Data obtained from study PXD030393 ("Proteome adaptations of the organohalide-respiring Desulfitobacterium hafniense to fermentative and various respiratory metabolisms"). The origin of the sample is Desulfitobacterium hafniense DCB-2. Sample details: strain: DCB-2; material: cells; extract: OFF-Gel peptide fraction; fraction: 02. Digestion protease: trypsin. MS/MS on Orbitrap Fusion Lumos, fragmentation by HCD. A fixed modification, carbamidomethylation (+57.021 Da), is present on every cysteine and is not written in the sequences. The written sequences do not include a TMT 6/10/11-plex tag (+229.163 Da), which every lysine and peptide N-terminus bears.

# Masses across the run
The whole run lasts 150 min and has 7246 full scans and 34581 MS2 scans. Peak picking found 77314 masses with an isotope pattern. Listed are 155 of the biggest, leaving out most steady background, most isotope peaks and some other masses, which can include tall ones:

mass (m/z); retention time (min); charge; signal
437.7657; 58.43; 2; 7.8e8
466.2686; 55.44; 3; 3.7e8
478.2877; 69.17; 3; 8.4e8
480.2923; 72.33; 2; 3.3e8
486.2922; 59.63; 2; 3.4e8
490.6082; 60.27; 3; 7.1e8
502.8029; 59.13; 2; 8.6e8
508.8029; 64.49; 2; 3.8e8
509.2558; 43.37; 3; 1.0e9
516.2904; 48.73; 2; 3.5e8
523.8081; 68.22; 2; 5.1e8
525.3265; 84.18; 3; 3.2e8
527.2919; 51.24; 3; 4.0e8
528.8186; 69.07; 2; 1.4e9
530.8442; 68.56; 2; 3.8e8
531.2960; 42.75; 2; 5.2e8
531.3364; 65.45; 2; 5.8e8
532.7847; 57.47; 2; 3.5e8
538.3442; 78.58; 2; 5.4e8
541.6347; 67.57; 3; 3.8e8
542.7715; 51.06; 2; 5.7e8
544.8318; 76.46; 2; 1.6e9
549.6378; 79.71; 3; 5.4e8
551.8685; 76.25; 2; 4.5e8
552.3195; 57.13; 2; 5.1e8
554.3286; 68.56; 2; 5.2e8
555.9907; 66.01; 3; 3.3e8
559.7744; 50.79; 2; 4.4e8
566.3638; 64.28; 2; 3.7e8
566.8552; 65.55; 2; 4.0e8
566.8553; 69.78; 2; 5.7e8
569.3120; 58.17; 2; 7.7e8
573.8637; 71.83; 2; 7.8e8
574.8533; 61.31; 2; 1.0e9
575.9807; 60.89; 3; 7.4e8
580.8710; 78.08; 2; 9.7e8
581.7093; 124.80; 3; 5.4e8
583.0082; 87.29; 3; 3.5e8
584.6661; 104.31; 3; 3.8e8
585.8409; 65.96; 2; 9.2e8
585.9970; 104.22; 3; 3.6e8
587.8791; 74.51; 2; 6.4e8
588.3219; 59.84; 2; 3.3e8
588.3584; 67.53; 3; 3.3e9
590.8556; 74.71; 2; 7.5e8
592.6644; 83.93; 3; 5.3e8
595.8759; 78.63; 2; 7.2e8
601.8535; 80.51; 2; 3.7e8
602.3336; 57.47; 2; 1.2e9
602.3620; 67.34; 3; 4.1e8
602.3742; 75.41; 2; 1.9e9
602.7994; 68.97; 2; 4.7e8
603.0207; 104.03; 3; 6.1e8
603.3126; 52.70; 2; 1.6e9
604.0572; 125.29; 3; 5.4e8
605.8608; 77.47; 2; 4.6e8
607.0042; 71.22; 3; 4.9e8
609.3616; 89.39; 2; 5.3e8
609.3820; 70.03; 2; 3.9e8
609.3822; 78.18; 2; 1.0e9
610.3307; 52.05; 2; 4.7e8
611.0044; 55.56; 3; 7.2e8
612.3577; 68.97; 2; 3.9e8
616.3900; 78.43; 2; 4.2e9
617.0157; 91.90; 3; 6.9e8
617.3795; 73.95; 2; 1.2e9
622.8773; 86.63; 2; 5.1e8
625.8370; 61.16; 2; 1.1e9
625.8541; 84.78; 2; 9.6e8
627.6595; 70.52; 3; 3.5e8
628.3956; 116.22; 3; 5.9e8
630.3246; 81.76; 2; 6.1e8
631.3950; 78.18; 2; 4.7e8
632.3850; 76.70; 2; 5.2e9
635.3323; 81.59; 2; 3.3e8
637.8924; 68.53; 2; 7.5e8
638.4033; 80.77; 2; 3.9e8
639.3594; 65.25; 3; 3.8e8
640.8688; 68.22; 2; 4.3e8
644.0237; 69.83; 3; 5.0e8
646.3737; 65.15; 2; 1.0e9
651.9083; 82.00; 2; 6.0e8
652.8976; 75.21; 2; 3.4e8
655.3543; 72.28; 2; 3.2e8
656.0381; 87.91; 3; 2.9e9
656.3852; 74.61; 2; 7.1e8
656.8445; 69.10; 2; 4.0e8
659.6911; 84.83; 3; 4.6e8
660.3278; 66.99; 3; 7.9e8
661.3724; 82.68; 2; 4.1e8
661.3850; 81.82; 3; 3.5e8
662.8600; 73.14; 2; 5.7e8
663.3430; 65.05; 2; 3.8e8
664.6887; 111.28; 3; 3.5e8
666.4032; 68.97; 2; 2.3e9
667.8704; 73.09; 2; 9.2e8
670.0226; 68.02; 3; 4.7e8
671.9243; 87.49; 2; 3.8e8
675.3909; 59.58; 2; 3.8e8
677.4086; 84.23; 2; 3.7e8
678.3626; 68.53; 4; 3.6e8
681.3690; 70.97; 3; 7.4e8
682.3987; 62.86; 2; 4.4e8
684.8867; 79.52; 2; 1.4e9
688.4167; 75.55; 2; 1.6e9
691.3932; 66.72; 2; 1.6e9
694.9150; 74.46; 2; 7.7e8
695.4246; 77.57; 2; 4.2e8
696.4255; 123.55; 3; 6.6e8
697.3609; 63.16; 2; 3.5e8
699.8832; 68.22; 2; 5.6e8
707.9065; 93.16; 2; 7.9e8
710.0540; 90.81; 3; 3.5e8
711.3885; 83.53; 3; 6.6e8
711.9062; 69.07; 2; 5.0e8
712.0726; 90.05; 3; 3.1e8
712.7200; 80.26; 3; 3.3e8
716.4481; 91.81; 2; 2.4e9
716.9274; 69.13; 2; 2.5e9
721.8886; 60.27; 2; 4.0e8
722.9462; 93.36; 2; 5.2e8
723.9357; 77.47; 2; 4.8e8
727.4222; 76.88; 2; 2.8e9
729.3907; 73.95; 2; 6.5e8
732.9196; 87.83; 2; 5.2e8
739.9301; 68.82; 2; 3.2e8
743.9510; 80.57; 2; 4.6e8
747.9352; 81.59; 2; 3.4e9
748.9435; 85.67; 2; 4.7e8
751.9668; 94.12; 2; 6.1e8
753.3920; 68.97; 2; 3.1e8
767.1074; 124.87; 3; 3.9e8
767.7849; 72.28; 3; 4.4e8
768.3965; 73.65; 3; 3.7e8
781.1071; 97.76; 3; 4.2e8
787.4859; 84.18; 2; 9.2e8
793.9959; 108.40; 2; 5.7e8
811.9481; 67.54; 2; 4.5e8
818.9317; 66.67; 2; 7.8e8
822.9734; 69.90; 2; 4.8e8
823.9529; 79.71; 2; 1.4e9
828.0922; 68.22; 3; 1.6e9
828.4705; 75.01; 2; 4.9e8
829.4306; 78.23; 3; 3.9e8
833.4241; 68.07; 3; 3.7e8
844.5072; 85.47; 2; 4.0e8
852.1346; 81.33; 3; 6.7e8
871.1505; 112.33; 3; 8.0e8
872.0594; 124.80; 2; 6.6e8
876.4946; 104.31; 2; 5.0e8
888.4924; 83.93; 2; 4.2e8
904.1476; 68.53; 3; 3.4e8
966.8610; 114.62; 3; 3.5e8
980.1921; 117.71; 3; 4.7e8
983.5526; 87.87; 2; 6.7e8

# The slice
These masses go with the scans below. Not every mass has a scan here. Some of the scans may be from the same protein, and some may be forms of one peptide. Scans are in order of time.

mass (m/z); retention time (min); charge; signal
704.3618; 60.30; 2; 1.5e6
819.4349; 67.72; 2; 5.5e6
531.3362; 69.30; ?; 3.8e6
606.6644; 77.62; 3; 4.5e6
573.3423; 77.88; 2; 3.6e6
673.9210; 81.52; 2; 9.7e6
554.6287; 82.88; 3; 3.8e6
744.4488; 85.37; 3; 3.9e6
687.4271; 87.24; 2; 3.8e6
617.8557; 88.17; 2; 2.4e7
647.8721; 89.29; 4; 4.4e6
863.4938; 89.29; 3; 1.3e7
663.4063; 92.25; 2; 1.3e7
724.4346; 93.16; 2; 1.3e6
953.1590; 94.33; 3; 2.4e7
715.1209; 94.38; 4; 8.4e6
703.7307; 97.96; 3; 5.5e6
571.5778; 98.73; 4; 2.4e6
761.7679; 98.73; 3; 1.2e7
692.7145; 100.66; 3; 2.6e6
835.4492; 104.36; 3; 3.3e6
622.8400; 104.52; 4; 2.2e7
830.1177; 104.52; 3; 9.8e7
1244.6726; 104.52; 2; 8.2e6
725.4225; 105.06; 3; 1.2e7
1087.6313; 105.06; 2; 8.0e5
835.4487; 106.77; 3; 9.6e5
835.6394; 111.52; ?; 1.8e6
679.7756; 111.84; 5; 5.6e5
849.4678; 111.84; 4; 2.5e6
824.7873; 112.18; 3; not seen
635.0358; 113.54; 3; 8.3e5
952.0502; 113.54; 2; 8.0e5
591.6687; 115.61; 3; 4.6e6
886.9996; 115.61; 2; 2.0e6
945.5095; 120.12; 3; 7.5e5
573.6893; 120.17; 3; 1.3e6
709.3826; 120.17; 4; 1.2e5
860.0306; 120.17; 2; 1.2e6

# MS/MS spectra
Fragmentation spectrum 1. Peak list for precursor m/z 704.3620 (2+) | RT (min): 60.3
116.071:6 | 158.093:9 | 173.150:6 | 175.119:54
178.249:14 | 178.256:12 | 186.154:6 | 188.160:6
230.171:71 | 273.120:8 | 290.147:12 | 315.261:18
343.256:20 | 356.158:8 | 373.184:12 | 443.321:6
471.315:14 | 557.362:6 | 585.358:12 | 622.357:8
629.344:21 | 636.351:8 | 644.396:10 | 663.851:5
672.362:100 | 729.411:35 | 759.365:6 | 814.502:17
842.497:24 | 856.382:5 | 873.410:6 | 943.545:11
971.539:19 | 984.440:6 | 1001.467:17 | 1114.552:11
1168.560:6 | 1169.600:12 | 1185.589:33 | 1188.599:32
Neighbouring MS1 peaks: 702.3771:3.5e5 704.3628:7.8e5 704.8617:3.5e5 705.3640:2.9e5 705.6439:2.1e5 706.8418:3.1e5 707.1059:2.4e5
Peptide call: LQNSGIEM[Oxidation]DR
Est. probability: 0.99
Marked peaks: y1-NH3+ at 158.093, y1+ at 175.119, whole tag at 230.171, y2-NH3+ at 273.120, y2+ at 290.147, a1+ at 315.261, b1+ at 343.256, y3-CH4SO+ at 373.184, a2+ at 443.321, b2+ at 471.315, a3+ at 557.362, b3+ at 585.358, precursor-CH4SO++ at 672.362, b5+ at 729.411, y7-CH4SO+ at 759.365, a6+ at 814.502, b6+ at 842.497, y8-CH4SO+ at 873.410, a7+ at 943.545, b7+ at 971.539, y9-CH4SO+ at 1001.467, b9-CH4SO+ at 1169.600

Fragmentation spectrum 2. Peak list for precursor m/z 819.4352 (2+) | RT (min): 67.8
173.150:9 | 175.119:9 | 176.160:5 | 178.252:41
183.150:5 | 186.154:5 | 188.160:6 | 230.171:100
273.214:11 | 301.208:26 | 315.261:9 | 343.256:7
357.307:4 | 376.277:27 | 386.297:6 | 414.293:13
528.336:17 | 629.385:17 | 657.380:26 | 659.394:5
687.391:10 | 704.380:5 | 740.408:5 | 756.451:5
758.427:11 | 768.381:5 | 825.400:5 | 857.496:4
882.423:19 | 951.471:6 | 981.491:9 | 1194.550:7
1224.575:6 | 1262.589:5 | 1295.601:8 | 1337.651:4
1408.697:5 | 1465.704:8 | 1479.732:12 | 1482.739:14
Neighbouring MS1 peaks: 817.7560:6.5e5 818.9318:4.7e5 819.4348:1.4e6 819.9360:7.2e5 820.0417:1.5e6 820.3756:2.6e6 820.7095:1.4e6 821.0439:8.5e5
Peptide call: unidentified

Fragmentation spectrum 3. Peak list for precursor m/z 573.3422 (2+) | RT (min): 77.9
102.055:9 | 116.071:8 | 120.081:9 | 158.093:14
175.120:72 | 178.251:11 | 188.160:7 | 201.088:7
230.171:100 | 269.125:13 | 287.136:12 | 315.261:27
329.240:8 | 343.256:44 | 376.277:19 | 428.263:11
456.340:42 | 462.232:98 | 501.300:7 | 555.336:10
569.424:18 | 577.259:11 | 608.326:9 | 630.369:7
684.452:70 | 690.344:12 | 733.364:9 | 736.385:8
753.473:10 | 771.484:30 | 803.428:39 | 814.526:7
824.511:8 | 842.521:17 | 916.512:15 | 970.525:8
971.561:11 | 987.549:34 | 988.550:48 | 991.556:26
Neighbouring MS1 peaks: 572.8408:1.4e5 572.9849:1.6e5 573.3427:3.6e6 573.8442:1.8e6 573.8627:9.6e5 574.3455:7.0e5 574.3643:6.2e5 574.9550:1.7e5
Peptide call: ILIDSAER
Est. probability: 0.99
Marked peaks: imm E at 102.055, y1-NH3+ at 158.093, y1+ at 175.120, internal AE at 201.088, whole tag at 230.171, y2-NH3+ at 287.136, a1+ at 315.261, b1+ at 343.256, b2+ at 456.340, y4+ at 462.232, b3+ at 569.424, y5+ at 577.259, b4+ at 684.452, y6+ at 690.344, b5-H2O+ at 753.473, b5+ at 771.484, y7+ at 803.428, a6+ at 814.526, b6-H2O+ at 824.511, b6+ at 842.521, b7+ at 971.561

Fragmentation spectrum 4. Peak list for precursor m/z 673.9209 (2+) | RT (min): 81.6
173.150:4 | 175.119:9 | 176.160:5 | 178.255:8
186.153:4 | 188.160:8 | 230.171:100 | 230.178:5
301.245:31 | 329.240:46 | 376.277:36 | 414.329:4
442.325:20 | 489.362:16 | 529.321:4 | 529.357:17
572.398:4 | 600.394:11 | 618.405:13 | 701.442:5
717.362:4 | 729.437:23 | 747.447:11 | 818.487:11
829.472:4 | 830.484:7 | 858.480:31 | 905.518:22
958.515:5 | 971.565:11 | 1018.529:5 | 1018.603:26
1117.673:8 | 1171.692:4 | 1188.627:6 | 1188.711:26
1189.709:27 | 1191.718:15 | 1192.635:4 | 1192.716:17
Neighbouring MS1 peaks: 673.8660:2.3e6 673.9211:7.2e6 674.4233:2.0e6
Peptide call: VLSAEEIK
Est. probability: 0.99
Marked peaks: whole tag at 230.171, a1+ at 301.245, b1+ at 329.240, y1+ at 376.277, a2+ at 414.329, b2+ at 442.325, y2+ at 489.362, b3+ at 529.357, a4+ at 572.398, b4+ at 600.394, y3+ at 618.405, a5+ at 701.442, b5+ at 729.437, y4+ at 747.447, y5+ at 818.487, a6+ at 830.484, b6+ at 858.480, y6+ at 905.518, b7+ at 971.565, y7+ at 1018.603

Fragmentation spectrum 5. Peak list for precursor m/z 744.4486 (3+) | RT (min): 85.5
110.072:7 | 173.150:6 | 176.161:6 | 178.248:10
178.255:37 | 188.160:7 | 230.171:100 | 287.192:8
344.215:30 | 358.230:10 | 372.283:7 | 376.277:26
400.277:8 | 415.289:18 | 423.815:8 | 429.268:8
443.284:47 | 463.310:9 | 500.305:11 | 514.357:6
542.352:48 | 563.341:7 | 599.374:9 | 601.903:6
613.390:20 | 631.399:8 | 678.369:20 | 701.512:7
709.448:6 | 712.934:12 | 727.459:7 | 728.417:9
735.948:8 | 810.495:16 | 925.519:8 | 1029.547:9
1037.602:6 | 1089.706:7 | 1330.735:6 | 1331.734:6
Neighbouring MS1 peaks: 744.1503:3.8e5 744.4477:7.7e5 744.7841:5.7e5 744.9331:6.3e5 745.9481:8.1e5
Peptide call: QAAVESVDLAGDIKK
Est. probability: 0.99
Marked peaks: whole tag at 230.171, b1+ at 358.230, y1+ at 376.277, y3++ at 423.815, b2+ at 429.268, b3+ at 500.305, b4+ at 599.374, y7++ at 601.903, b5+ at 728.417, b8+ at 1029.547, y6+ at 1089.706

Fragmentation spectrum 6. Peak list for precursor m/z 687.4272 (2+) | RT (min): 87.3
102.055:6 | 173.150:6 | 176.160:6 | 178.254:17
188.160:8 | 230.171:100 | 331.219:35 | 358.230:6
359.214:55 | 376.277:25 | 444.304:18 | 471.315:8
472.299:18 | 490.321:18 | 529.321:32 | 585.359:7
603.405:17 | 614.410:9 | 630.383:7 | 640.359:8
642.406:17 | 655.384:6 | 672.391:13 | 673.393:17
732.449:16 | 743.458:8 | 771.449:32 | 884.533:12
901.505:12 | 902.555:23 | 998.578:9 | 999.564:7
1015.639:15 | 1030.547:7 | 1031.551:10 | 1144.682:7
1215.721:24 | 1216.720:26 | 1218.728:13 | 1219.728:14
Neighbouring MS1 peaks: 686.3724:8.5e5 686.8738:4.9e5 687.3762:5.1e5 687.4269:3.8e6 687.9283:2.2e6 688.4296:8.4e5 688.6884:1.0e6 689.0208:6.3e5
Peptide call: ELGLEINK
Est. probability: 0.80
Runners-up: EIGIELNK, probability 0.15
Mass alone cannot separate the I and L versions.
Marked peaks, taking the likeliest candidate: imm E at 102.055, whole tag at 230.171, a1+ at 331.219, b1+ at 359.214, y1+ at 376.277, a2+ at 444.304, b2+ at 472.299, y2+ at 490.321, b3+ at 529.321, y3+ at 603.405, a4+ at 614.410, b4+ at 642.406, y4+ at 732.449, a5+ at 743.458, b5+ at 771.449, b6+ at 884.533, y6+ at 902.555, b7+ at 998.578, y7+ at 1015.639

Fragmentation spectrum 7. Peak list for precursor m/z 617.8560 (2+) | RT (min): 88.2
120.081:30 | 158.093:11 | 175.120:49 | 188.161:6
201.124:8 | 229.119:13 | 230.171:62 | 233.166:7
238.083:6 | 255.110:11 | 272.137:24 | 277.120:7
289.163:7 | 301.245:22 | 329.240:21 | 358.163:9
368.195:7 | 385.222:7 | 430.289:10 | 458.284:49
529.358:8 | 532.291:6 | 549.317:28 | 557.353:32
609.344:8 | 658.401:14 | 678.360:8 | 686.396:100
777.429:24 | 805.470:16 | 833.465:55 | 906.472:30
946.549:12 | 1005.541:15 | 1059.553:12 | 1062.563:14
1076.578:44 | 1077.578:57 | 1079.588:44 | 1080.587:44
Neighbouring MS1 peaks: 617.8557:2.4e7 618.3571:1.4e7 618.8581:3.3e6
Peptide call: VEVEFLNR
Est. probability: 0.99
Marked peaks: imm F at 120.081, y1-NH3+ at 158.093, y1+ at 175.120, internal EV-CO at 201.124, internal EV at 229.119, whole tag at 230.171, y2-NH3+ at 272.137, internal EF at 277.120, y2+ at 289.163, a1+ at 301.245, b1+ at 329.240, internal EVE at 358.163, y3-NH3+ at 385.222, a2+ at 430.289, b2+ at 458.284, a3+ at 529.358, y4-NH3+ at 532.291, y4+ at 549.317, b3+ at 557.353, precursor-NH3++ at 609.344, a4+ at 658.401, y5+ at 678.360, b4+ at 686.396, y6+ at 777.429, a5+ at 805.470, b5+ at 833.465, y7+ at 906.472, b6+ at 946.549

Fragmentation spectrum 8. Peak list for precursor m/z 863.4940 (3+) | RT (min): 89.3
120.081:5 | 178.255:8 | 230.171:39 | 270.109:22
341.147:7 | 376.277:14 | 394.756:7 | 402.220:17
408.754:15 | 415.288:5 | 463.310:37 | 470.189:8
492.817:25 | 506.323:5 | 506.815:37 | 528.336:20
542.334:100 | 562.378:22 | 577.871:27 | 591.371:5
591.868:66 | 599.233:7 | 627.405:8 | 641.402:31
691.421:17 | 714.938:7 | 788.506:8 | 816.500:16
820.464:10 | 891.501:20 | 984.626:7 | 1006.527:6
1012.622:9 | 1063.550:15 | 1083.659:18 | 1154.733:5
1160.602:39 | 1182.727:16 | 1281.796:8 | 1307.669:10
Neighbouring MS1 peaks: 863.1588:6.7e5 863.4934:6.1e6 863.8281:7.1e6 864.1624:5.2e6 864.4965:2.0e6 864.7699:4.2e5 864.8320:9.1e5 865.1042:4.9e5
Peptide call: GDGKPVAVVFPGDAEEVSK
Est. probability: 0.99
Marked peaks: imm F at 120.081, whole tag at 230.171, internal PGD at 270.109, internal PGDA at 341.147, y1+ at 376.277, b2+ at 402.220, b4++ at 408.754, internal GK at 415.288, y2+ at 463.310, internal PGDAE at 470.189, b6++ at 506.815, b7++ at 542.334, y3+ at 562.378, b8++ at 591.868, internal PGDAEE at 599.233, b9++ at 641.402, y4+ at 691.421, b10++ at 714.938, a4+ at 788.506, b4+ at 816.500, y5+ at 820.464, y6+ at 891.501, a6+ at 984.626, y7+ at 1006.527, b6+ at 1012.622, y8+ at 1063.550, b7+ at 1083.659, a8+ at 1154.733, y9+ at 1160.602, b8+ at 1182.727, b9+ at 1281.796, y10+ at 1307.669

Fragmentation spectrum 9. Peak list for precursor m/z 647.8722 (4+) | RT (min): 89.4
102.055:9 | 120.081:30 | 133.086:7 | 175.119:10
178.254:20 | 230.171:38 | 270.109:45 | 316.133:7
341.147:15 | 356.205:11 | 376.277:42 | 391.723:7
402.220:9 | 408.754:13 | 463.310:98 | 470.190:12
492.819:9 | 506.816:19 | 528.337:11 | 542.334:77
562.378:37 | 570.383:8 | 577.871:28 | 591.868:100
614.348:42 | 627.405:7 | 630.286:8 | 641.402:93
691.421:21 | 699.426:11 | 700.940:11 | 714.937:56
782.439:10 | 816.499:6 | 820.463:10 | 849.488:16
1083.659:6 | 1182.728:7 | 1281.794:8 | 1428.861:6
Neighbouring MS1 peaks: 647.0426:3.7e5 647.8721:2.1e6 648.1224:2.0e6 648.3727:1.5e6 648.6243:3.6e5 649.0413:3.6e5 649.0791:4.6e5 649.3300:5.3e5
Same neutral mass as scan 8, in a different charge state and at about the same time. Shared peaks include scan 8's b9+, b9++, b10++, y1+, y2+, y3+, y4+ and y5+.
Peptide call: GDGKPVAVVFPGDAEEVSK
Est. probability: 0.99
Marked peaks: imm E at 102.055, imm F at 120.081, whole tag at 230.171, internal PGD at 270.109, internal PGDA at 341.147, y1+ at 376.277, b2+ at 402.220, b4++ at 408.754, y2+ at 463.310, internal PGDAE at 470.190, b6++ at 506.816, b7++ at 542.334, y3+ at 562.378, b8++ at 591.868, b9++ at 641.402, y4+ at 691.421, b10++ at 714.937, b4+ at 816.499, y5+ at 820.463, b13++ at 849.488, b7+ at 1083.659, b8+ at 1182.728, b9+ at 1281.794, b10+ at 1428.861

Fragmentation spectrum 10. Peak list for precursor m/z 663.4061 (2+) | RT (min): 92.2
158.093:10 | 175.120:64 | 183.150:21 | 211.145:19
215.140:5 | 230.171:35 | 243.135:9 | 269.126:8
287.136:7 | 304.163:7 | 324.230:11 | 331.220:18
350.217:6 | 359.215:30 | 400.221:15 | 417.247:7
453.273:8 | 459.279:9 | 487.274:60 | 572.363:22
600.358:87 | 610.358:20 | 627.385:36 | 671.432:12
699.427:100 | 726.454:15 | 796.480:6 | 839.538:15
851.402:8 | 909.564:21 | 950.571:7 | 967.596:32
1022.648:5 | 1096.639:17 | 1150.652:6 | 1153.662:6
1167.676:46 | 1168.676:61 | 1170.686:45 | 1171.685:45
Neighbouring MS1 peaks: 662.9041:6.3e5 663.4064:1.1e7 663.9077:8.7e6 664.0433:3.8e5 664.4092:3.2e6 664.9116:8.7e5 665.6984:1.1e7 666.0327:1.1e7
Peptide call: EQLVPILER
Est. probability: 0.99
Marked peaks: y1-NH3+ at 158.093, y1+ at 175.120, internal PI-CO at 183.150, internal PI at 211.145, internal LE-CO at 215.140, whole tag at 230.171, internal LE at 243.135, y2-NH3+ at 287.136, y2+ at 304.163, internal PIL at 324.230, a1+ at 331.220, b1+ at 359.215, y3-NH3+ at 400.221, y3+ at 417.247, internal PILE at 453.273, a2+ at 459.279, b2+ at 487.274, a3+ at 572.363, b3+ at 600.358, y5-NH3+ at 610.358, y5+ at 627.385, a4+ at 671.432, b4+ at 699.427, y6+ at 726.454, b5+ at 796.480, y7+ at 839.538, b6+ at 909.564, y8-NH3+ at 950.571, y8+ at 967.596, b7+ at 1022.648

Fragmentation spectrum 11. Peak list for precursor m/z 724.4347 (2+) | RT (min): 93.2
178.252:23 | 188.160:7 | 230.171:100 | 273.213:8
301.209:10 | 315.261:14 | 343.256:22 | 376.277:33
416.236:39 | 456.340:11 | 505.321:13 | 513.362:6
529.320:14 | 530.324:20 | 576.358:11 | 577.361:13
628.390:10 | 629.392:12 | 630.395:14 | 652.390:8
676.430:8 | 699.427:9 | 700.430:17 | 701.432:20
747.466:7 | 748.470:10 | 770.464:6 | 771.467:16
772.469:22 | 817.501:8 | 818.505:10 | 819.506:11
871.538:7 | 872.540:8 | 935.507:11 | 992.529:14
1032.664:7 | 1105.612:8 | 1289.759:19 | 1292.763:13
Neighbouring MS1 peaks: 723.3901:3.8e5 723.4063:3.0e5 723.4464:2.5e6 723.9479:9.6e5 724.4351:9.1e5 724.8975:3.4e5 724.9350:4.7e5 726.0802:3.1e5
Peptide call: LLGPGEFEK
Est. probability: 0.99
Marked peaks: whole tag at 230.171, a1+ at 315.261, b1+ at 343.256, y1+ at 376.277, b2+ at 456.340, y2+ at 505.321, b3+ at 513.362, y3+ at 652.390, y6+ at 935.507, y7+ at 992.529, y8+ at 1105.612
Likely also present: ADLVAAVAEK (2+, m/z 722.95): b2+ at 416.236, b3+ at 529.320, y3+ at 576.358, b4+ at 628.390, b5+ at 699.427, b6+ at 770.464, y6+ at 817.501

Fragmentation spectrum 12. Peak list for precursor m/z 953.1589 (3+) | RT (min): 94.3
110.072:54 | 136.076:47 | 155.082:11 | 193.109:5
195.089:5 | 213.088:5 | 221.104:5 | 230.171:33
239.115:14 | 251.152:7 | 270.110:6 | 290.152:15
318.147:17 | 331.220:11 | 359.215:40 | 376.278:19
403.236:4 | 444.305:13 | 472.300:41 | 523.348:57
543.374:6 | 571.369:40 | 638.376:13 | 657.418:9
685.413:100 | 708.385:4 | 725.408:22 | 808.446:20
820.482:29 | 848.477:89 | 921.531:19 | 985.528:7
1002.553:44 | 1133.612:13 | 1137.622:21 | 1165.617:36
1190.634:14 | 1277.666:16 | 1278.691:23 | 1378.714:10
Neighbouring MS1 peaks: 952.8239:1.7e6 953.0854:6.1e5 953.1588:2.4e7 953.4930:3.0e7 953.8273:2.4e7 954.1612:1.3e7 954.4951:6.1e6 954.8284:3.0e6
Peptide call: EIVNYPGYIHTSGPDLM[Oxidation]SDFK
Est. probability: 0.99
Marked peaks: imm H at 110.072, imm Y at 136.076, internal PG at 155.082, internal PD at 213.088, internal HT-H2O at 221.104, whole tag at 230.171, internal HT at 239.115, internal IH at 251.152, internal GPD at 270.110, internal YPG at 318.147, a1+ at 331.220, b1+ at 359.215, y1+ at 376.278, a2+ at 444.305, b2+ at 472.300, y2+ at 523.348, a3+ at 543.374, b3+ at 571.369, y3+ at 638.376, a4+ at 657.418, b4+ at 685.413, b10++ at 708.385, y4+ at 725.408, y5-CH4SO+ at 808.446, a5+ at 820.482, b5+ at 848.477, y6-CH4SO+ at 921.531, y6+ at 985.528, b7+ at 1002.553, y8-CH4SO+ at 1133.612, a8+ at 1137.622, b8+ at 1165.617, y9-CH4SO+ at 1190.634, y10-CH4SO+ at 1277.666, b9+ at 1278.691, y11-CH4SO+ at 1378.714

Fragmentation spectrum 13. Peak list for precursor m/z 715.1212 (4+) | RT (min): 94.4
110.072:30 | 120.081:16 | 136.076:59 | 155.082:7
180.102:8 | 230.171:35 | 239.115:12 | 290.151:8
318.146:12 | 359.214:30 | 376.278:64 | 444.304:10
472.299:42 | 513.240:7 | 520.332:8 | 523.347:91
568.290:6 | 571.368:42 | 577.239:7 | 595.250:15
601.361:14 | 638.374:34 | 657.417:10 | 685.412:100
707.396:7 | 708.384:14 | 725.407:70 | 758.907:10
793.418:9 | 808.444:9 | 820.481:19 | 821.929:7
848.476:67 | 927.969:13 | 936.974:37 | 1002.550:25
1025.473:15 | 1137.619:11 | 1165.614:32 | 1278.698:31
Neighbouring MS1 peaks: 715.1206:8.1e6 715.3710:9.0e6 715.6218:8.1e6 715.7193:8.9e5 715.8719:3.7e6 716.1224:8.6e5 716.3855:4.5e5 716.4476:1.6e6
Same neutral mass as scan 12, in a different charge state and at about the same time. Recurring here: scan 12's b7+, b8+, b9+, b10++, y1+, y2+, y3+ and y4+.
Peptide call: EIVNYPGYIHTSGPDLM[Oxidation]SDFK
Est. probability: 0.99
Marked peaks: imm H at 110.072, imm F at 120.081, imm Y at 136.076, internal PG at 155.082, whole tag at 230.171, internal HT at 239.115, internal YPG at 318.146, b1+ at 359.214, y1+ at 376.278, a2+ at 444.304, b2+ at 472.299, y2+ at 523.347, internal PGYIH at 568.290, b3+ at 571.368, y3+ at 638.374, a4+ at 657.417, b4+ at 685.412, y4-H2O+ at 707.396, b10++ at 708.384, y4+ at 725.407, b11++ at 758.907, b12-H2O++ at 793.418, y5-CH4SO+ at 808.444, a5+ at 820.481, b13-H2O++ at 821.929, b5+ at 848.476, b15-H2O++ at 927.969, b15++ at 936.974, b7+ at 1002.550, a8+ at 1137.619, b8+ at 1165.614, b9+ at 1278.698

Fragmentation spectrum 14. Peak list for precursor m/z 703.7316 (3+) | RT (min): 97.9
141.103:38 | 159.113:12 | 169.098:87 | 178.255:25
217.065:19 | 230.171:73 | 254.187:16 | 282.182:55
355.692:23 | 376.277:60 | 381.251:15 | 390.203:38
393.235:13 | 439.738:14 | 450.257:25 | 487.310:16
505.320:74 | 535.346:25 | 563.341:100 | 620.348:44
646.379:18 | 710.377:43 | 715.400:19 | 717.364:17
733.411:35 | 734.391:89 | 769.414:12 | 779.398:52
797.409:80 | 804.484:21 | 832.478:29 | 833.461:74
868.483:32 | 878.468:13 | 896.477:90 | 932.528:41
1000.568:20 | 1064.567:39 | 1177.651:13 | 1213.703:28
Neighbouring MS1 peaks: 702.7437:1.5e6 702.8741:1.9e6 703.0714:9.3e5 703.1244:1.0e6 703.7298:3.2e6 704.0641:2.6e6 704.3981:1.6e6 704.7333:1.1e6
Peptide call: YGIM[Oxidation]SVPAIVVNDEK
Est. probability: 0.99
Marked peaks: internal PA-CO at 141.103, internal PA at 169.098, whole tag at 230.171, internal PAI at 282.182, y1+ at 376.277, internal VPAI at 381.251, b1+ at 393.235, b2+ at 450.257, y2-H2O+ at 487.310, y2+ at 505.320, a3+ at 535.346, b3+ at 563.341, y3+ at 620.348, b4-CH4SO+ at 646.379, b4+ at 710.377, y4-NH3+ at 717.364, b5-CH4SO+ at 733.411, y4+ at 734.391, a5+ at 769.414, b5-H2O+ at 779.398, b5+ at 797.409, b6-CH4SO+ at 832.478, y5+ at 833.461, a6+ at 868.483, b6-H2O+ at 878.468, b6+ at 896.477, y6+ at 932.528, b8-CH4SO+ at 1000.568, b8+ at 1064.567, b9+ at 1177.651, y9+ at 1213.703

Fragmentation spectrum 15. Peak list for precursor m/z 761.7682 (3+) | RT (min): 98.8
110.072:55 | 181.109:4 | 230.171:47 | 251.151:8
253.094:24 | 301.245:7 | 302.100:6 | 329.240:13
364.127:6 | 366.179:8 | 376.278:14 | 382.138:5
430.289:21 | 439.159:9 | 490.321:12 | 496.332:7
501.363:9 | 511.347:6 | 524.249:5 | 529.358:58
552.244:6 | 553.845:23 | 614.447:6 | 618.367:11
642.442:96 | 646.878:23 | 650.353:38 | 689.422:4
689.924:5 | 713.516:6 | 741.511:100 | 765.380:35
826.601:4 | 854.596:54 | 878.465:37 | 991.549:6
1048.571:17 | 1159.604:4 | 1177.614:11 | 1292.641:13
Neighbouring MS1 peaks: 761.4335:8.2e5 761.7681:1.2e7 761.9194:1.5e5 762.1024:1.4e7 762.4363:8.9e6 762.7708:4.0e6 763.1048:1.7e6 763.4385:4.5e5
Peptide call: VTVIVLHDEGILDCNK
Est. probability: 0.99
Marked peaks: imm H at 110.072, whole tag at 230.171, internal LH at 251.151, internal HD at 253.094, a1+ at 301.245, internal DEG at 302.100, b1+ at 329.240, internal HDE-H2O at 364.127, internal LHD at 366.179, y1+ at 376.278, internal HDE at 382.138, b2+ at 430.289, internal HDEG at 439.159, y2+ at 490.321, b7++ at 496.332, a3+ at 501.363, b3-H2O+ at 511.347, b3+ at 529.358, b8++ at 553.845, a4+ at 614.447, b9++ at 618.367, b4+ at 642.442, b10++ at 646.878, y3+ at 650.353, a5+ at 713.516, b5+ at 741.511, y4+ at 765.380, a6+ at 826.601, b6+ at 854.596, y5+ at 878.465, y6+ at 991.549, y7+ at 1048.571, y8-H2O+ at 1159.604, y8+ at 1177.614, y9+ at 1292.641

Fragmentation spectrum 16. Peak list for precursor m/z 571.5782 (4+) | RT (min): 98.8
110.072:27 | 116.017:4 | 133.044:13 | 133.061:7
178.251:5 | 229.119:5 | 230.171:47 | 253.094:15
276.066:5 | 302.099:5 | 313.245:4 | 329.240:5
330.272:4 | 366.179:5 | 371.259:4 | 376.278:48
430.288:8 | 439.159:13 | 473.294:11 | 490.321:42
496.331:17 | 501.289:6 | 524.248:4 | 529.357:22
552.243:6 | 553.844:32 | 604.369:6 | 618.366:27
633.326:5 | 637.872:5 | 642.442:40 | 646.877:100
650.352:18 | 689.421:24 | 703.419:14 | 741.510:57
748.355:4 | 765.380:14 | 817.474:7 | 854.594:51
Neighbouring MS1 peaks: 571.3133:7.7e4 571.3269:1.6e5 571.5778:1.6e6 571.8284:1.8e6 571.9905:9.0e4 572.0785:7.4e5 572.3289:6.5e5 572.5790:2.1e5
The same neutral mass as scan 15, in a different charge state and at about the same time. The peaks in common include that scan's b7++, b8++, b9++, b10++, y1+, y2+, y3+ and y4+.
Peptide call: VTVIVLHDEGILDCNK
Est. probability: 0.99
Marked peaks: imm H at 110.072, imm C(cam) at 133.044, internal LD at 229.119, whole tag at 230.171, internal HD at 253.094, internal DC at 276.066, internal DEG at 302.099, b1+ at 329.240, internal LHD at 366.179, y1+ at 376.278, b2+ at 430.288, internal HDEG at 439.159, y2-NH3+ at 473.294, y2+ at 490.321, b7++ at 496.331, b3+ at 529.357, b8++ at 553.844, b9++ at 618.366, y3-NH3+ at 633.326, b10-H2O++ at 637.872, b4+ at 642.442, b10++ at 646.877, y3+ at 650.352, b11++ at 703.419, b5+ at 741.510, y4-NH3+ at 748.355, y4+ at 765.380, b13++ at 817.474, b6+ at 854.594

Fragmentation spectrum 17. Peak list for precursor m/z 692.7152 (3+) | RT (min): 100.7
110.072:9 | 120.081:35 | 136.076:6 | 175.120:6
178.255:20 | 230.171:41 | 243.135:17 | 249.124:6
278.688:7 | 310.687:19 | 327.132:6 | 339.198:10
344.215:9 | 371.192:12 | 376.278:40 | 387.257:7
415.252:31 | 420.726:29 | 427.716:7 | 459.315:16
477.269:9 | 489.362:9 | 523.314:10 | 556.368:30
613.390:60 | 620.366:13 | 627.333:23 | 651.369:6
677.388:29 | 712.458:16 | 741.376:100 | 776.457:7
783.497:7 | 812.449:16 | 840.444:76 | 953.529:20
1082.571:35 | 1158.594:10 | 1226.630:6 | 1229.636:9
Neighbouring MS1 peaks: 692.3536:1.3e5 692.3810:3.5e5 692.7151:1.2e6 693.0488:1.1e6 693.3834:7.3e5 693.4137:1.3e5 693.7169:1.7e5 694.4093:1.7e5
Peptide call: NAPDNVLEFAVGPM[Oxidation]K
Est. probability: 0.98
Marked peaks: imm F at 120.081, whole tag at 230.171, internal LE at 243.135, y3-CH4SO++ at 278.688, y3++ at 310.687, internal PDN at 327.132, y4++ at 339.198, b1+ at 344.215, y1+ at 376.278, a2+ at 387.257, b2+ at 415.252, y2-CH4SO+ at 459.315, y2+ at 523.314, y3-CH4SO+ at 556.368, y4-CH4SO+ at 613.390, y3+ at 620.366, b4+ at 627.333, y4+ at 677.388, y5-CH4SO+ at 712.458, b5+ at 741.376, y5+ at 776.457, y6-CH4SO+ at 783.497, a6+ at 812.449, b6+ at 840.444, b7+ at 953.529, b8+ at 1082.571, b9+ at 1229.636

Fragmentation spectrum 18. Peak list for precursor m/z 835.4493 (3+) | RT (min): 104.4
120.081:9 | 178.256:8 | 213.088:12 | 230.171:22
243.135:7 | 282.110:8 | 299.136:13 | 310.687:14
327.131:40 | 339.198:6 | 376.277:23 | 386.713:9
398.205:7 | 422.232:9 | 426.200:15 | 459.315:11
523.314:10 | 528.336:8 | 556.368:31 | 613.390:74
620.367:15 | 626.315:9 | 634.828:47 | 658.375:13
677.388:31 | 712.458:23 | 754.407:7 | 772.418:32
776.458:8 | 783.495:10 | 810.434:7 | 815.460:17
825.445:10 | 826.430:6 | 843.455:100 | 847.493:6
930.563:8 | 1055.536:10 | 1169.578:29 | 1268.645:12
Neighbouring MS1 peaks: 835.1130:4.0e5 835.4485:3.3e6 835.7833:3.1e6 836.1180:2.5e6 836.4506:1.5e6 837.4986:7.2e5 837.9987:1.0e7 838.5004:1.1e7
Peptide call: unassigned

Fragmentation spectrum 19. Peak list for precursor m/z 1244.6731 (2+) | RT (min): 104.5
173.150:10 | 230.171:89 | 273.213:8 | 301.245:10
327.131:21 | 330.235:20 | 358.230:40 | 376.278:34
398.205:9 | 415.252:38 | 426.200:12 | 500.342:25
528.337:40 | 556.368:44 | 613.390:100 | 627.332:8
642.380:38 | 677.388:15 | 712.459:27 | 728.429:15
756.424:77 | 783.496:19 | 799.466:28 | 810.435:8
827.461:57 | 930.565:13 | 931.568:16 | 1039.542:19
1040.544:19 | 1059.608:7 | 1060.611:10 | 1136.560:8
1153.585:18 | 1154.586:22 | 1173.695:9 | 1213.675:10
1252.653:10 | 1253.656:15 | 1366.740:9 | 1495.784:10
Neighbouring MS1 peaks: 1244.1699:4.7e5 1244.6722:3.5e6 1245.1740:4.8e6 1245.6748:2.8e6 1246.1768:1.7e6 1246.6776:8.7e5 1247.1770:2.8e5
Compared with scan 17, the neutral mass is about 412.21 Da heavier. Recurring here: scan 17's y1+ and y4+. Shifted by that mass: that scan's b1+ to 756.424 (b5+ here), b2+ to 827.461 (b6+ here), b4+ to 1039.542 (b8+ here), b5+ to 1153.585 (b9+ here), b6+ to 1252.653 (b10+ here).
Peptide call: QGLNNAPDNVLEFAVGPM[Oxidation]K
Est. probability: 0.99
Marked peaks: whole tag at 230.171, internal PDN at 327.131, a1+ at 330.235, b1+ at 358.230, y1+ at 376.278, b2+ at 415.252, internal PDNV at 426.200, a3+ at 500.342, b3+ at 528.337, y3-CH4SO+ at 556.368, y4-CH4SO+ at 613.390, b4+ at 642.380, y4+ at 677.388, y5-CH4SO+ at 712.459, a5+ at 728.429, b5+ at 756.424, y6-CH4SO+ at 783.496, a6+ at 799.466, b6-NH3+ at 810.435, b6+ at 827.461, y7-CH4SO+ at 930.565, b8+ at 1039.542, b8+ M+1 at 1040.544, y8-CH4SO+ at 1059.608, b9-NH3+ at 1136.560, b9+ at 1153.585, b9+ M+1 at 1154.586, b10+ at 1252.653

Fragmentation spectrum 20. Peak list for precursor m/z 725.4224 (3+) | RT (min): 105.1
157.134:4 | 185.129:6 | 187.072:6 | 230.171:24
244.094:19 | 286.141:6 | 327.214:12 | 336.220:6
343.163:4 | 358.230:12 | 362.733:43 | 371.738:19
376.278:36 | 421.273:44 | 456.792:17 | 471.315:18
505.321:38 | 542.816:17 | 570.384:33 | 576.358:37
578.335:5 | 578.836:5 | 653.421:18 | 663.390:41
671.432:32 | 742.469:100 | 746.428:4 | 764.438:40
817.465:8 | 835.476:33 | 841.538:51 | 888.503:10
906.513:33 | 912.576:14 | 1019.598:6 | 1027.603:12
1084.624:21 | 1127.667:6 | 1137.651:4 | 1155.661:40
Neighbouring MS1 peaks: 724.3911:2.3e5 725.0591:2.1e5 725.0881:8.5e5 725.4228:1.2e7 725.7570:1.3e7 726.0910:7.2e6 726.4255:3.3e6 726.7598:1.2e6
Peptide call: QLVTAVADGAIAATSAEK
Est. probability: 0.99
Marked peaks: internal AI-CO at 157.134, internal AI at 185.129, internal AD at 187.072, whole tag at 230.171, internal ADG at 244.094, internal VAD at 286.141, internal VADG at 343.163, b1+ at 358.230, y1+ at 376.278, b2+ at 471.315, y2+ at 505.321, b3+ at 570.384, y3+ at 576.358, b4-H2O+ at 653.421, y4+ at 663.390, b4+ at 671.432, b5+ at 742.469, y5-H2O+ at 746.428, y5+ at 764.438, y6-H2O+ at 817.465, y6+ at 835.476, b6+ at 841.538, y7-H2O+ at 888.503, y7+ at 906.513, b7+ at 912.576, y8+ at 1019.598, b8+ at 1027.603, b9+ at 1084.624, a10+ at 1127.667, b10-H2O+ at 1137.651, b10+ at 1155.661

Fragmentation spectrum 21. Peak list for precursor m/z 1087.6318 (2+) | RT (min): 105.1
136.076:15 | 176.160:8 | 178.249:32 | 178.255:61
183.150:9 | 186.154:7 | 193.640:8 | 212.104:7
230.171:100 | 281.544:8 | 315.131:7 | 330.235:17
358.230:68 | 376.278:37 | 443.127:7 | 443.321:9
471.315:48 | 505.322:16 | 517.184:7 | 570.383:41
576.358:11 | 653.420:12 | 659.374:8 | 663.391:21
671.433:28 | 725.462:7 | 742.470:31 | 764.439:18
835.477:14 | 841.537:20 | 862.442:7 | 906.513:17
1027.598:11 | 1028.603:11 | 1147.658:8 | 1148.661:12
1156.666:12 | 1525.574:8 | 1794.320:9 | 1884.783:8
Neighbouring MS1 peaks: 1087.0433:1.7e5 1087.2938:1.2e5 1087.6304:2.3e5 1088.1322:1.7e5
Same neutral mass as scan 20, at another charge and at about the same time. The peaks in common include scan 20's b8+, y1+, y2+, y3+, y4+, y5+, y6+ and y7+.
Peptide call: QLVTAVADGAIAATSAEK
Est. probability: 0.99
Marked peaks: whole tag at 230.171, internal ADGA at 315.131, a1+ at 330.235, b1+ at 358.230, y1+ at 376.278, a2+ at 443.321, b2+ at 471.315, y2+ at 505.322, b3+ at 570.383, y3+ at 576.358, b4-H2O+ at 653.420, y4+ at 663.391, b4+ at 671.433, b5+ at 742.470, y5+ at 764.439, y6+ at 835.477, b6+ at 841.537, y7+ at 906.513, b8+ at 1027.598, b8+ M+1 at 1028.603, y10+ at 1147.658

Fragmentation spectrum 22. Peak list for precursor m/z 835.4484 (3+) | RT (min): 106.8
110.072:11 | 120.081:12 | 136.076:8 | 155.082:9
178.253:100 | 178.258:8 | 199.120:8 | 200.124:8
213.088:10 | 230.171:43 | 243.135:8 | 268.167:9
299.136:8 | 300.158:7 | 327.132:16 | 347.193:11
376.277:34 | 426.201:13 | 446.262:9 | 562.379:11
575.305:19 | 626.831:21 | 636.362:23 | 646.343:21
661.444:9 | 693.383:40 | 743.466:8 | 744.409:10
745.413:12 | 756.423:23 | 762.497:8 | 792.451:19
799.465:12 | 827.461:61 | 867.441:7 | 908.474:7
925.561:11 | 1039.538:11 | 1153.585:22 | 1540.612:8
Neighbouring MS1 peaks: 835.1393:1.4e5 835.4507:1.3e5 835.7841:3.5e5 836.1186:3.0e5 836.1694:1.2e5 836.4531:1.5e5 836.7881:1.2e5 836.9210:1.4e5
Peptide call: QGLNNAPDNVLEFAVGPM[Dioxidation]K
Est. probability: 0.40
Runners-up: anything else, probability 0.60
Marked peaks: imm F at 120.081, whole tag at 230.171, internal PDN at 327.132, y4++ at 347.193, y1+ at 376.277, internal PDNV at 426.201, y3+ at 636.362, y4+ at 693.383, b5+ at 756.423, y5+ at 792.451, a6+ at 799.465, b6+ at 827.461, b8+ at 1039.538, b9+ at 1153.585

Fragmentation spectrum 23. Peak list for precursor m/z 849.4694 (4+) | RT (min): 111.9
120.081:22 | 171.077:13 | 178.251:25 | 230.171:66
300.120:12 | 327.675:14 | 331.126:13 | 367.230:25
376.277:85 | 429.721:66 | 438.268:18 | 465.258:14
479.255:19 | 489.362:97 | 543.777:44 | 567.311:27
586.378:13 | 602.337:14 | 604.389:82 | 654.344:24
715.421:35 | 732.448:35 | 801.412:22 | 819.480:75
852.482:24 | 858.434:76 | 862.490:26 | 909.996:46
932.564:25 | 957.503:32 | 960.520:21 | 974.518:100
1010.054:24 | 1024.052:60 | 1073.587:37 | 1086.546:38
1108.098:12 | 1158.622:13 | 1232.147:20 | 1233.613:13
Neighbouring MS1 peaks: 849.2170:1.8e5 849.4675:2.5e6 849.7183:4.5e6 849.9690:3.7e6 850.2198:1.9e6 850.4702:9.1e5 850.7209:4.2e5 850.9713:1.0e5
Peptide call: HAESFGVEFLKDEVVSTELSQDLK
Est. probability: 0.99
Marked peaks: imm F at 120.081, whole tag at 230.171, b4++ at 327.675, internal SQD at 331.126, b1+ at 367.230, y1+ at 376.277, b6++ at 429.721, b2+ at 438.268, b7++ at 479.255, y2+ at 489.362, b8++ at 543.777, b3+ at 567.311, y3-H2O+ at 586.378, internal KDE at 602.337, y3+ at 604.389, b4+ at 654.344, y4-NH3+ at 715.421, y4+ at 732.448, b5+ at 801.412, y5+ at 819.480, b11++ at 852.482, b6+ at 858.434, b12++ at 909.996, y6+ at 932.564, b7+ at 957.503, b13++ at 974.518, b14++ at 1024.052, b15++ at 1073.587, b8+ at 1086.546, b16-H2O++ at 1108.098, b17-H2O++ at 1158.622, b18++ at 1232.147, b9+ at 1233.613

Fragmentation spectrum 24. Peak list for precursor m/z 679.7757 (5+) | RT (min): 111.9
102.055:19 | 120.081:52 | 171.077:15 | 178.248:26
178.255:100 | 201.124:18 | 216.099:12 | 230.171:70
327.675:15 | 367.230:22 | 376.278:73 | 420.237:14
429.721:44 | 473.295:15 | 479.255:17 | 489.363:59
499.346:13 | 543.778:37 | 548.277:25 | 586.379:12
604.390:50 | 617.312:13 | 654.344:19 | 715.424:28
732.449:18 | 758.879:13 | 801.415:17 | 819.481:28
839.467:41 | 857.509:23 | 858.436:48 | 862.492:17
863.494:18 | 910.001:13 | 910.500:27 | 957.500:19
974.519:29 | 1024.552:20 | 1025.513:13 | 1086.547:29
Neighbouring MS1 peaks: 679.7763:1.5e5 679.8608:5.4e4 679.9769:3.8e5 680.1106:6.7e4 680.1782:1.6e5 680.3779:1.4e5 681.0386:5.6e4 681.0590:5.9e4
Same neutral mass as scan 23, at another charge and at about the same time. Shared peaks include scan 23's b8++, b12++, b13++, y1+, y2+, y3+, y4+ and y5+.
Peptide call: HAESFGVEFLKDEVVSTELSQDLK
Est. probability: 0.99
Marked peaks: imm E at 102.055, imm F at 120.081, internal LS at 201.124, internal SQ at 216.099, whole tag at 230.171, b4++ at 327.675, b1+ at 367.230, y1+ at 376.278, b6++ at 429.721, internal KD at 473.295, b7++ at 479.255, y2+ at 489.363, b8++ at 543.778, y3-H2O+ at 586.379, y3+ at 604.390, b9++ at 617.312, b4+ at 654.344, y4-NH3+ at 715.424, y4+ at 732.449, b5+ at 801.415, y5+ at 819.481, b6+ at 858.436, b12++ at 910.001, b12++ M+1 at 910.500, b7+ at 957.500, b13++ at 974.519, b8+ at 1086.547

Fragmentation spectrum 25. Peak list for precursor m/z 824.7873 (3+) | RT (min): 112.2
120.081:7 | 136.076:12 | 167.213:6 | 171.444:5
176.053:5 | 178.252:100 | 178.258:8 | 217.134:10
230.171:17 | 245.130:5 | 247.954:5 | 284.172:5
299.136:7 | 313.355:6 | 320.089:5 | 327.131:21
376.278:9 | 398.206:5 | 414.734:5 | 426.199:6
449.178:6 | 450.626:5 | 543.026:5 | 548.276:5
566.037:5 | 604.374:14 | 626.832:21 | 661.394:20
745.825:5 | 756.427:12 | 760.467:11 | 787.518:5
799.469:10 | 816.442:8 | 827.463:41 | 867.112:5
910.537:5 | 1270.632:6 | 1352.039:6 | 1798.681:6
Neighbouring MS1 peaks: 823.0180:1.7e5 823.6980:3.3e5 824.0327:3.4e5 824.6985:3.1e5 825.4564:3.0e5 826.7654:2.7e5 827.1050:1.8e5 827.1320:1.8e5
Compared with scan 19, this peptide measures about 15.99 Da lighter. The peaks in common include that scan's b5+, b6+ and y1+. Moved by the same mass: scan 19's y4+ to 661.394.
Peptide call: QGLNNAPDNVLEFAVGPMK
Est. probability: 0.90
Marked peaks: imm F at 120.081, whole tag at 230.171, internal PDN at 327.131, y1+ at 376.278, internal PDNV at 426.199, y3+ at 604.374, y4+ at 661.394, b5+ at 756.427, y5+ at 760.467, a6+ at 799.469, b6+ at 827.463

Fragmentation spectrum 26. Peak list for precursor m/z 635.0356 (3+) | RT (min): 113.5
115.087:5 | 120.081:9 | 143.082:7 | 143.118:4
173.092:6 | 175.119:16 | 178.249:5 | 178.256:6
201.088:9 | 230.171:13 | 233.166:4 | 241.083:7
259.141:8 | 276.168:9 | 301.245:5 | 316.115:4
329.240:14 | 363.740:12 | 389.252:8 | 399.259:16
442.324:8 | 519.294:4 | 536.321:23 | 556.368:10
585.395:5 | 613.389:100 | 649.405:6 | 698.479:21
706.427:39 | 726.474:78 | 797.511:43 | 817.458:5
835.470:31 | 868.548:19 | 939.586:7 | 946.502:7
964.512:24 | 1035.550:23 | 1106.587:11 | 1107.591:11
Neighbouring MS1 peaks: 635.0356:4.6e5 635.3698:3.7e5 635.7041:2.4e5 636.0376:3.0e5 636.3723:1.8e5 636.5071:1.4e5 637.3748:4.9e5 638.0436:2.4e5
Peptide call: VIGGGLAAAEEGIFLTR
Est. probability: 0.99
Marked peaks: internal AA-CO at 115.087, imm F at 120.081, internal AA at 143.082, internal AE-CO at 173.092, y1+ at 175.119, internal AE at 201.088, whole tag at 230.171, y2-NH3+ at 259.141, y2+ at 276.168, a1+ at 301.245, internal EEG at 316.115, b1+ at 329.240, y3+ at 389.252, b2+ at 442.324, y4-NH3+ at 519.294, y4+ at 536.321, b4+ at 556.368, a5+ at 585.395, b5+ at 613.389, y5+ at 649.405, a6+ at 698.479, y6+ at 706.427, b6+ at 726.474, b7+ at 797.511, y7-H2O+ at 817.458, y7+ at 835.470, b8+ at 868.548, b9+ at 939.586, y8-H2O+ at 946.502, y8+ at 964.512, y9+ at 1035.550, y10+ at 1106.587, y10+ M+1 at 1107.591

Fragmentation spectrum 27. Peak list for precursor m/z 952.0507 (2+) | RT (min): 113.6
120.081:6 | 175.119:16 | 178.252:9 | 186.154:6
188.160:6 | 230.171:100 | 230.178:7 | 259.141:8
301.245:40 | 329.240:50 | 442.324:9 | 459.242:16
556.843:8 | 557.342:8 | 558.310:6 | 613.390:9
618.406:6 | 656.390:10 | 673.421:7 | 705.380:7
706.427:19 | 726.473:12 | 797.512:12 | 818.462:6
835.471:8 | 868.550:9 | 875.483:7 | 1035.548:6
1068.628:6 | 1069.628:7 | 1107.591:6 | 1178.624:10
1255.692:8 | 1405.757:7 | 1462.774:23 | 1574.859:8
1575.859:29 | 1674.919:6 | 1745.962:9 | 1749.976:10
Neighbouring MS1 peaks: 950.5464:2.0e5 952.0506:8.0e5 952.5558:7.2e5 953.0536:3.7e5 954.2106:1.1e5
Same neutral mass as scan 26, in a different charge state and at about the same time. Shared peaks include that scan's b5+, b6+, b7+, b8+, y1+, y6+, y7+ and y9+.
Peptide call: VIGGGLAAAEEGIFLTR
Est. probability: 0.99
Marked peaks: imm F at 120.081, y1+ at 175.119, whole tag at 230.171, y2-NH3+ at 259.141, a1+ at 301.245, b1+ at 329.240, b2+ at 442.324, b5+ at 613.390, y6+ at 706.427, b6+ at 726.473, b7+ at 797.512, y7+ at 835.471, b8+ at 868.550, y9+ at 1035.548, b10+ at 1068.628, b10+ M+1 at 1069.628, y16+ at 1574.859

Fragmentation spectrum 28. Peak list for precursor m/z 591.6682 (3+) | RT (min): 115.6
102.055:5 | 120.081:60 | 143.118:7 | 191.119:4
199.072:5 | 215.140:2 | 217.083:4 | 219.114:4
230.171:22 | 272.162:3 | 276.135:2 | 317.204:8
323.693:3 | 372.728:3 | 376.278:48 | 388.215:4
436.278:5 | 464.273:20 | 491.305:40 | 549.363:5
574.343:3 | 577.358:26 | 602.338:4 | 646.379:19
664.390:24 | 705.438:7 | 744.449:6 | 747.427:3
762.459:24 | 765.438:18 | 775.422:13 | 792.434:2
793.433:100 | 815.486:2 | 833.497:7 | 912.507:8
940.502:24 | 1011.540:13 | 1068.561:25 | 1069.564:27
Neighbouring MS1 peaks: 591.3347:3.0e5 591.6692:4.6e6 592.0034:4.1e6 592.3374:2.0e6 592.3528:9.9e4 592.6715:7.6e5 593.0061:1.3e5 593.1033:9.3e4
Peptide call: SFLSEFAGLTDK
Est. probability: 0.99
Marked peaks: imm E at 102.055, imm F at 120.081, internal FA-CO at 191.119, internal SE-H2O at 199.072, internal LT at 215.140, internal SE at 217.083, internal FA at 219.114, whole tag at 230.171, internal GLT at 272.162, internal FAG at 276.135, b1+ at 317.204, y5-H2O++ at 372.728, y1+ at 376.278, a2+ at 436.278, b2+ at 464.273, y2+ at 491.305, a3+ at 549.363, y3-H2O+ at 574.343, b3+ at 577.358, b4-H2O+ at 646.379, b4+ at 664.390, y4+ at 705.438, y5-H2O+ at 744.449, y5+ at 762.459, a5+ at 765.438, b5-H2O+ at 775.422, b5+ at 793.433, y6-H2O+ at 815.486, y6+ at 833.497, a6+ at 912.507, b6+ at 940.502, b7+ at 1011.540, b8+ at 1068.561, b8+ M+1 at 1069.564

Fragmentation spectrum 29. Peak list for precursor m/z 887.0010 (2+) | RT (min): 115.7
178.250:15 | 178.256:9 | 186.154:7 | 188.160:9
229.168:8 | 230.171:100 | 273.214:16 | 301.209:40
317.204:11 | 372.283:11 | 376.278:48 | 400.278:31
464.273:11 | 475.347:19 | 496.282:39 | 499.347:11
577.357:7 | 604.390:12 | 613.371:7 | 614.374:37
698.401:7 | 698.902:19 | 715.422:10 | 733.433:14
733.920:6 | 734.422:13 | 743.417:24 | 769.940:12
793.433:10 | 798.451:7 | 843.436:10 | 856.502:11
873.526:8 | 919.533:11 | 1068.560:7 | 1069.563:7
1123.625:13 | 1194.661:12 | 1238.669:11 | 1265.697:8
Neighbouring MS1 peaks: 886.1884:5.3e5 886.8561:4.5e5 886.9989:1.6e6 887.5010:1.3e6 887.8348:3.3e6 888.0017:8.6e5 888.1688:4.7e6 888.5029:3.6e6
Same neutral mass as scan 28, in a different charge state and at about the same time. The peaks in common include scan 28's b1+, b2+, b3+, b5+, b8+ and y1+.
Peptide call: SFLSEFAGLTDK
Est. probability: 0.90
Marked peaks: whole tag at 230.171, b1+ at 317.204, y1+ at 376.278, b2+ at 464.273, b3+ at 577.357, b5+ at 793.433, b8+ at 1068.560, b8+ M+1 at 1069.563

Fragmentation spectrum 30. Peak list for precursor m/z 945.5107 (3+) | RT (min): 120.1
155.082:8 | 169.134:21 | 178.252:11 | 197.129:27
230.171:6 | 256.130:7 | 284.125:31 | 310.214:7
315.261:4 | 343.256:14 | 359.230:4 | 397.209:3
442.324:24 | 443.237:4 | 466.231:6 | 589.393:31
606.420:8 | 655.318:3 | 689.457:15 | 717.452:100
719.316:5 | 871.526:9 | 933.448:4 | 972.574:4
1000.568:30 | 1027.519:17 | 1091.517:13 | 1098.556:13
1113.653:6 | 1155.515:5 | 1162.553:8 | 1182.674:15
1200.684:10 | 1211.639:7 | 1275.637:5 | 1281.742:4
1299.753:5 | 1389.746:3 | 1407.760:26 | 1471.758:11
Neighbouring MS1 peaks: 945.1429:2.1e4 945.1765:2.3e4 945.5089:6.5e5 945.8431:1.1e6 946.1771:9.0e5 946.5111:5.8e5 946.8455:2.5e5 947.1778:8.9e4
Peptide call: IVFQPGEISVPVIAGTTIM[Oxidation]EAM[Oxidation]NR
Est. probability: 0.90
Marked peaks: internal PG at 155.082, internal VP-CO at 169.134, internal VP at 197.129, whole tag at 230.171, internal PGE at 284.125, internal PVI at 310.214, a1+ at 315.261, b1+ at 343.256, internal PGEI at 397.209, b2+ at 442.324, y4-CH4SO+ at 443.237, b3+ at 589.393, a4+ at 689.457, b4+ at 717.452, y6-CH4SO+ at 719.316, b6+ at 871.526, y8-CH4SO+ at 933.448, a7+ at 972.574, b7+ at 1000.568, y10-CH4SO+ at 1091.517, b8+ at 1113.653, y10+ at 1155.515, y11-CH4SO+ at 1162.553, b9-H2O+ at 1182.674, b9+ at 1200.684, y12-CH4SO+ at 1275.637, b10-H2O+ at 1281.742, b10+ at 1299.753, y14-CH4SO+ at 1471.758

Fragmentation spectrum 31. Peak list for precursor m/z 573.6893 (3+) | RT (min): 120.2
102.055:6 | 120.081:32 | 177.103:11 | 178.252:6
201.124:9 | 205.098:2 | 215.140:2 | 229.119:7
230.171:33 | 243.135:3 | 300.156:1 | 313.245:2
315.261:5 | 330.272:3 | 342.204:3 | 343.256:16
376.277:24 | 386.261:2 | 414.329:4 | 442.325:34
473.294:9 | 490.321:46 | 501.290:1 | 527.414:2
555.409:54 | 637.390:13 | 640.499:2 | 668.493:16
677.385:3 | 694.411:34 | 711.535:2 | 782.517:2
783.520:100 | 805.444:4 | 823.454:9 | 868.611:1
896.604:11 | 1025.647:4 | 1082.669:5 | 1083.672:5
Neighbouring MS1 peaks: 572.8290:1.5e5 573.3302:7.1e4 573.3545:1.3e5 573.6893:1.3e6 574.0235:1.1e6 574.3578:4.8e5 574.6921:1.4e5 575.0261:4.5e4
Peptide call: LVLIDLEGFNK
Est. probability: 0.99
Marked peaks: imm E at 102.055, imm F at 120.081, internal GF-CO at 177.103, internal ID-CO at 201.124, internal GF at 205.098, internal LE-CO at 215.140, internal ID at 229.119, whole tag at 230.171, internal LE at 243.135, internal LEG at 300.156, a1+ at 315.261, internal LID at 342.204, b1+ at 343.256, y1+ at 376.277, a2+ at 414.329, b2+ at 442.325, y2-NH3+ at 473.294, y2+ at 490.321, a3+ at 527.414, b3+ at 555.409, y3+ at 637.390, a4+ at 640.499, b4+ at 668.493, y4-NH3+ at 677.385, y4+ at 694.411, b5+ at 783.520, y5-H2O+ at 805.444, y5+ at 823.454, a6+ at 868.611, b6+ at 896.604, b7+ at 1025.647, b8+ at 1082.669, b8+ M+1 at 1083.672

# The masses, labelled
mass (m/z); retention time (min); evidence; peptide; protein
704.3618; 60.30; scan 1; LQNSGIEM[Oxidation]DR; FAD-dependent pyridine nucleotide-disulphide oxidoreductase (B8FX28)
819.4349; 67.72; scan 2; unlabelled; -
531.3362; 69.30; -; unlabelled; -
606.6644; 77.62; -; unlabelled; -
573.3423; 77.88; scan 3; ILIDSAER; Ferredoxin (B8FSA7)
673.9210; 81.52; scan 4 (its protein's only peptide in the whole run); VLSAEEIK; Redox-active disulfide protein 2 (B8G163) (rests on one peptide)
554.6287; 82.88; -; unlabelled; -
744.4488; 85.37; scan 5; QAAVESVDLAGDIKK; Alkyl hydroperoxide reductase F subunit (B8FTZ5)
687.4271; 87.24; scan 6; ELGLEINK (I or L uncertain); a variant or close relative of Ferredoxin (B8FSA7)
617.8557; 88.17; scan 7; VEVEFLNR; Alkyl hydroperoxide reductase F subunit (B8FTZ5)
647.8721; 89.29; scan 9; GDGKPVAVVFPGDAEEVSK; FAD linked oxidase domain protein (B8FVI6)
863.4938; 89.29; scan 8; GDGKPVAVVFPGDAEEVSK; FAD linked oxidase domain protein (B8FVI6)
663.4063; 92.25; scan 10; EQLVPILER; Alkyl hydroperoxide reductase F subunit (B8FTZ5)
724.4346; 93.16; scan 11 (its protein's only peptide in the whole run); LLGPGEFEK; Uncharacterized protein (B8FYC4) (rests on one peptide)
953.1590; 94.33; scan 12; EIVNYPGYIHTSGPDLM[Oxidation]SDFK; FAD-dependent pyridine nucleotide-disulphide oxidoreductase (B8FX28)
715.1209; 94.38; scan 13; EIVNYPGYIHTSGPDLM[Oxidation]SDFK; FAD-dependent pyridine nucleotide-disulphide oxidoreductase (B8FX28)
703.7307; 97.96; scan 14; YGIM[Oxidation]SVPAIVVNDEK; Alkyl hydroperoxide reductase F subunit (B8FTZ5)
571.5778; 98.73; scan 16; VTVIVLHDEGILDCNK; FAD-dependent pyridine nucleotide-disulphide oxidoreductase (B8FX28)
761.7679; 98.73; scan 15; VTVIVLHDEGILDCNK; FAD-dependent pyridine nucleotide-disulphide oxidoreductase (B8FX28)
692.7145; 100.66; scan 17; NAPDNVLEFAVGPM[Oxidation]K; FAD linked oxidase domain protein (B8FVI6)
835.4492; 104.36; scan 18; unlabelled; -
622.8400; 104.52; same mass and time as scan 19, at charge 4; QGLNNAPDNVLEFAVGPM[Oxidation]K; FAD linked oxidase domain protein (B8FVI6)
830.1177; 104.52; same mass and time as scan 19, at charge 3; QGLNNAPDNVLEFAVGPM[Oxidation]K; FAD linked oxidase domain protein (B8FVI6)
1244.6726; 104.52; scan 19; QGLNNAPDNVLEFAVGPM[Oxidation]K; FAD linked oxidase domain protein (B8FVI6)
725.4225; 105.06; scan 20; QLVTAVADGAIAATSAEK; Alkyl hydroperoxide reductase F subunit (B8FTZ5)
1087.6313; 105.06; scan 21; QLVTAVADGAIAATSAEK; Alkyl hydroperoxide reductase F subunit (B8FTZ5)
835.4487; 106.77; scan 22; QGLNNAPDNVLEFAVGPM[Dioxidation]K (only a guess); FAD linked oxidase domain protein (B8FVI6), if the peptide is right
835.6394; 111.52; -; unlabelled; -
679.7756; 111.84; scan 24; HAESFGVEFLKDEVVSTELSQDLK; FAD-dependent pyridine nucleotide-disulphide oxidoreductase (B8FX28)
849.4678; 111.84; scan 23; HAESFGVEFLKDEVVSTELSQDLK; FAD-dependent pyridine nucleotide-disulphide oxidoreductase (B8FX28)
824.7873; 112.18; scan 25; QGLNNAPDNVLEFAVGPMK; FAD linked oxidase domain protein (B8FVI6)
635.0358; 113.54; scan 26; VIGGGLAAAEEGIFLTR; Alkyl hydroperoxide reductase F subunit (B8FTZ5)
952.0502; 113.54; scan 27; VIGGGLAAAEEGIFLTR; Alkyl hydroperoxide reductase F subunit (B8FTZ5)
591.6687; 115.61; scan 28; SFLSEFAGLTDK; Alkyl hydroperoxide reductase F subunit (B8FTZ5)
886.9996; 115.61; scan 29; SFLSEFAGLTDK; Alkyl hydroperoxide reductase F subunit (B8FTZ5)
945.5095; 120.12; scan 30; IVFQPGEISVPVIAGTTIM[Oxidation]EAM[Oxidation]NR; Ferredoxin (B8FSA7)
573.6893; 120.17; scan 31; LVLIDLEGFNK; FAD linked oxidase domain protein (B8FVI6)
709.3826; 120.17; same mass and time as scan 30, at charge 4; IVFQPGEISVPVIAGTTIM[Oxidation]EAM[Oxidation]NR; Ferredoxin (B8FSA7)
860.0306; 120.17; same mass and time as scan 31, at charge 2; LVLIDLEGFNK; FAD linked oxidase domain protein (B8FVI6)

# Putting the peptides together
- Scans 1, 12, 13, 15, 16, 23 and 24: 4 peptides of FAD-dependent pyridine nucleotide-disulphide oxidoreductase (Dhaf_0851, B8FX28). These scans cover residues 47-67, 69-92, 170-185 and 248-257 of its 406 residues.
- Scans 3, 6 and 30: 3 peptides of Ferredoxin (Dhaf_3879, B8FSA7) or of its close relatives.
- Scans 5, 7, 10, 14, 20, 21, 26, 27, 28 and 29: 7 peptides of Alkyl hydroperoxide reductase F subunit (Dhaf_0477, B8FTZ5). These scans cover residues 79-93, 148-164, 289-306, 354-362, 385-404 and 524-538 of its 555 residues.
- Scans 8, 9, 17, 19, 25 and 31: 4 peptides of FAD linked oxidase domain protein (Dhaf_4383, B8FVI6). These scans cover residues 30-48, 257-267 and 309-327 of its 430 residues. Scan 22 may belong here too.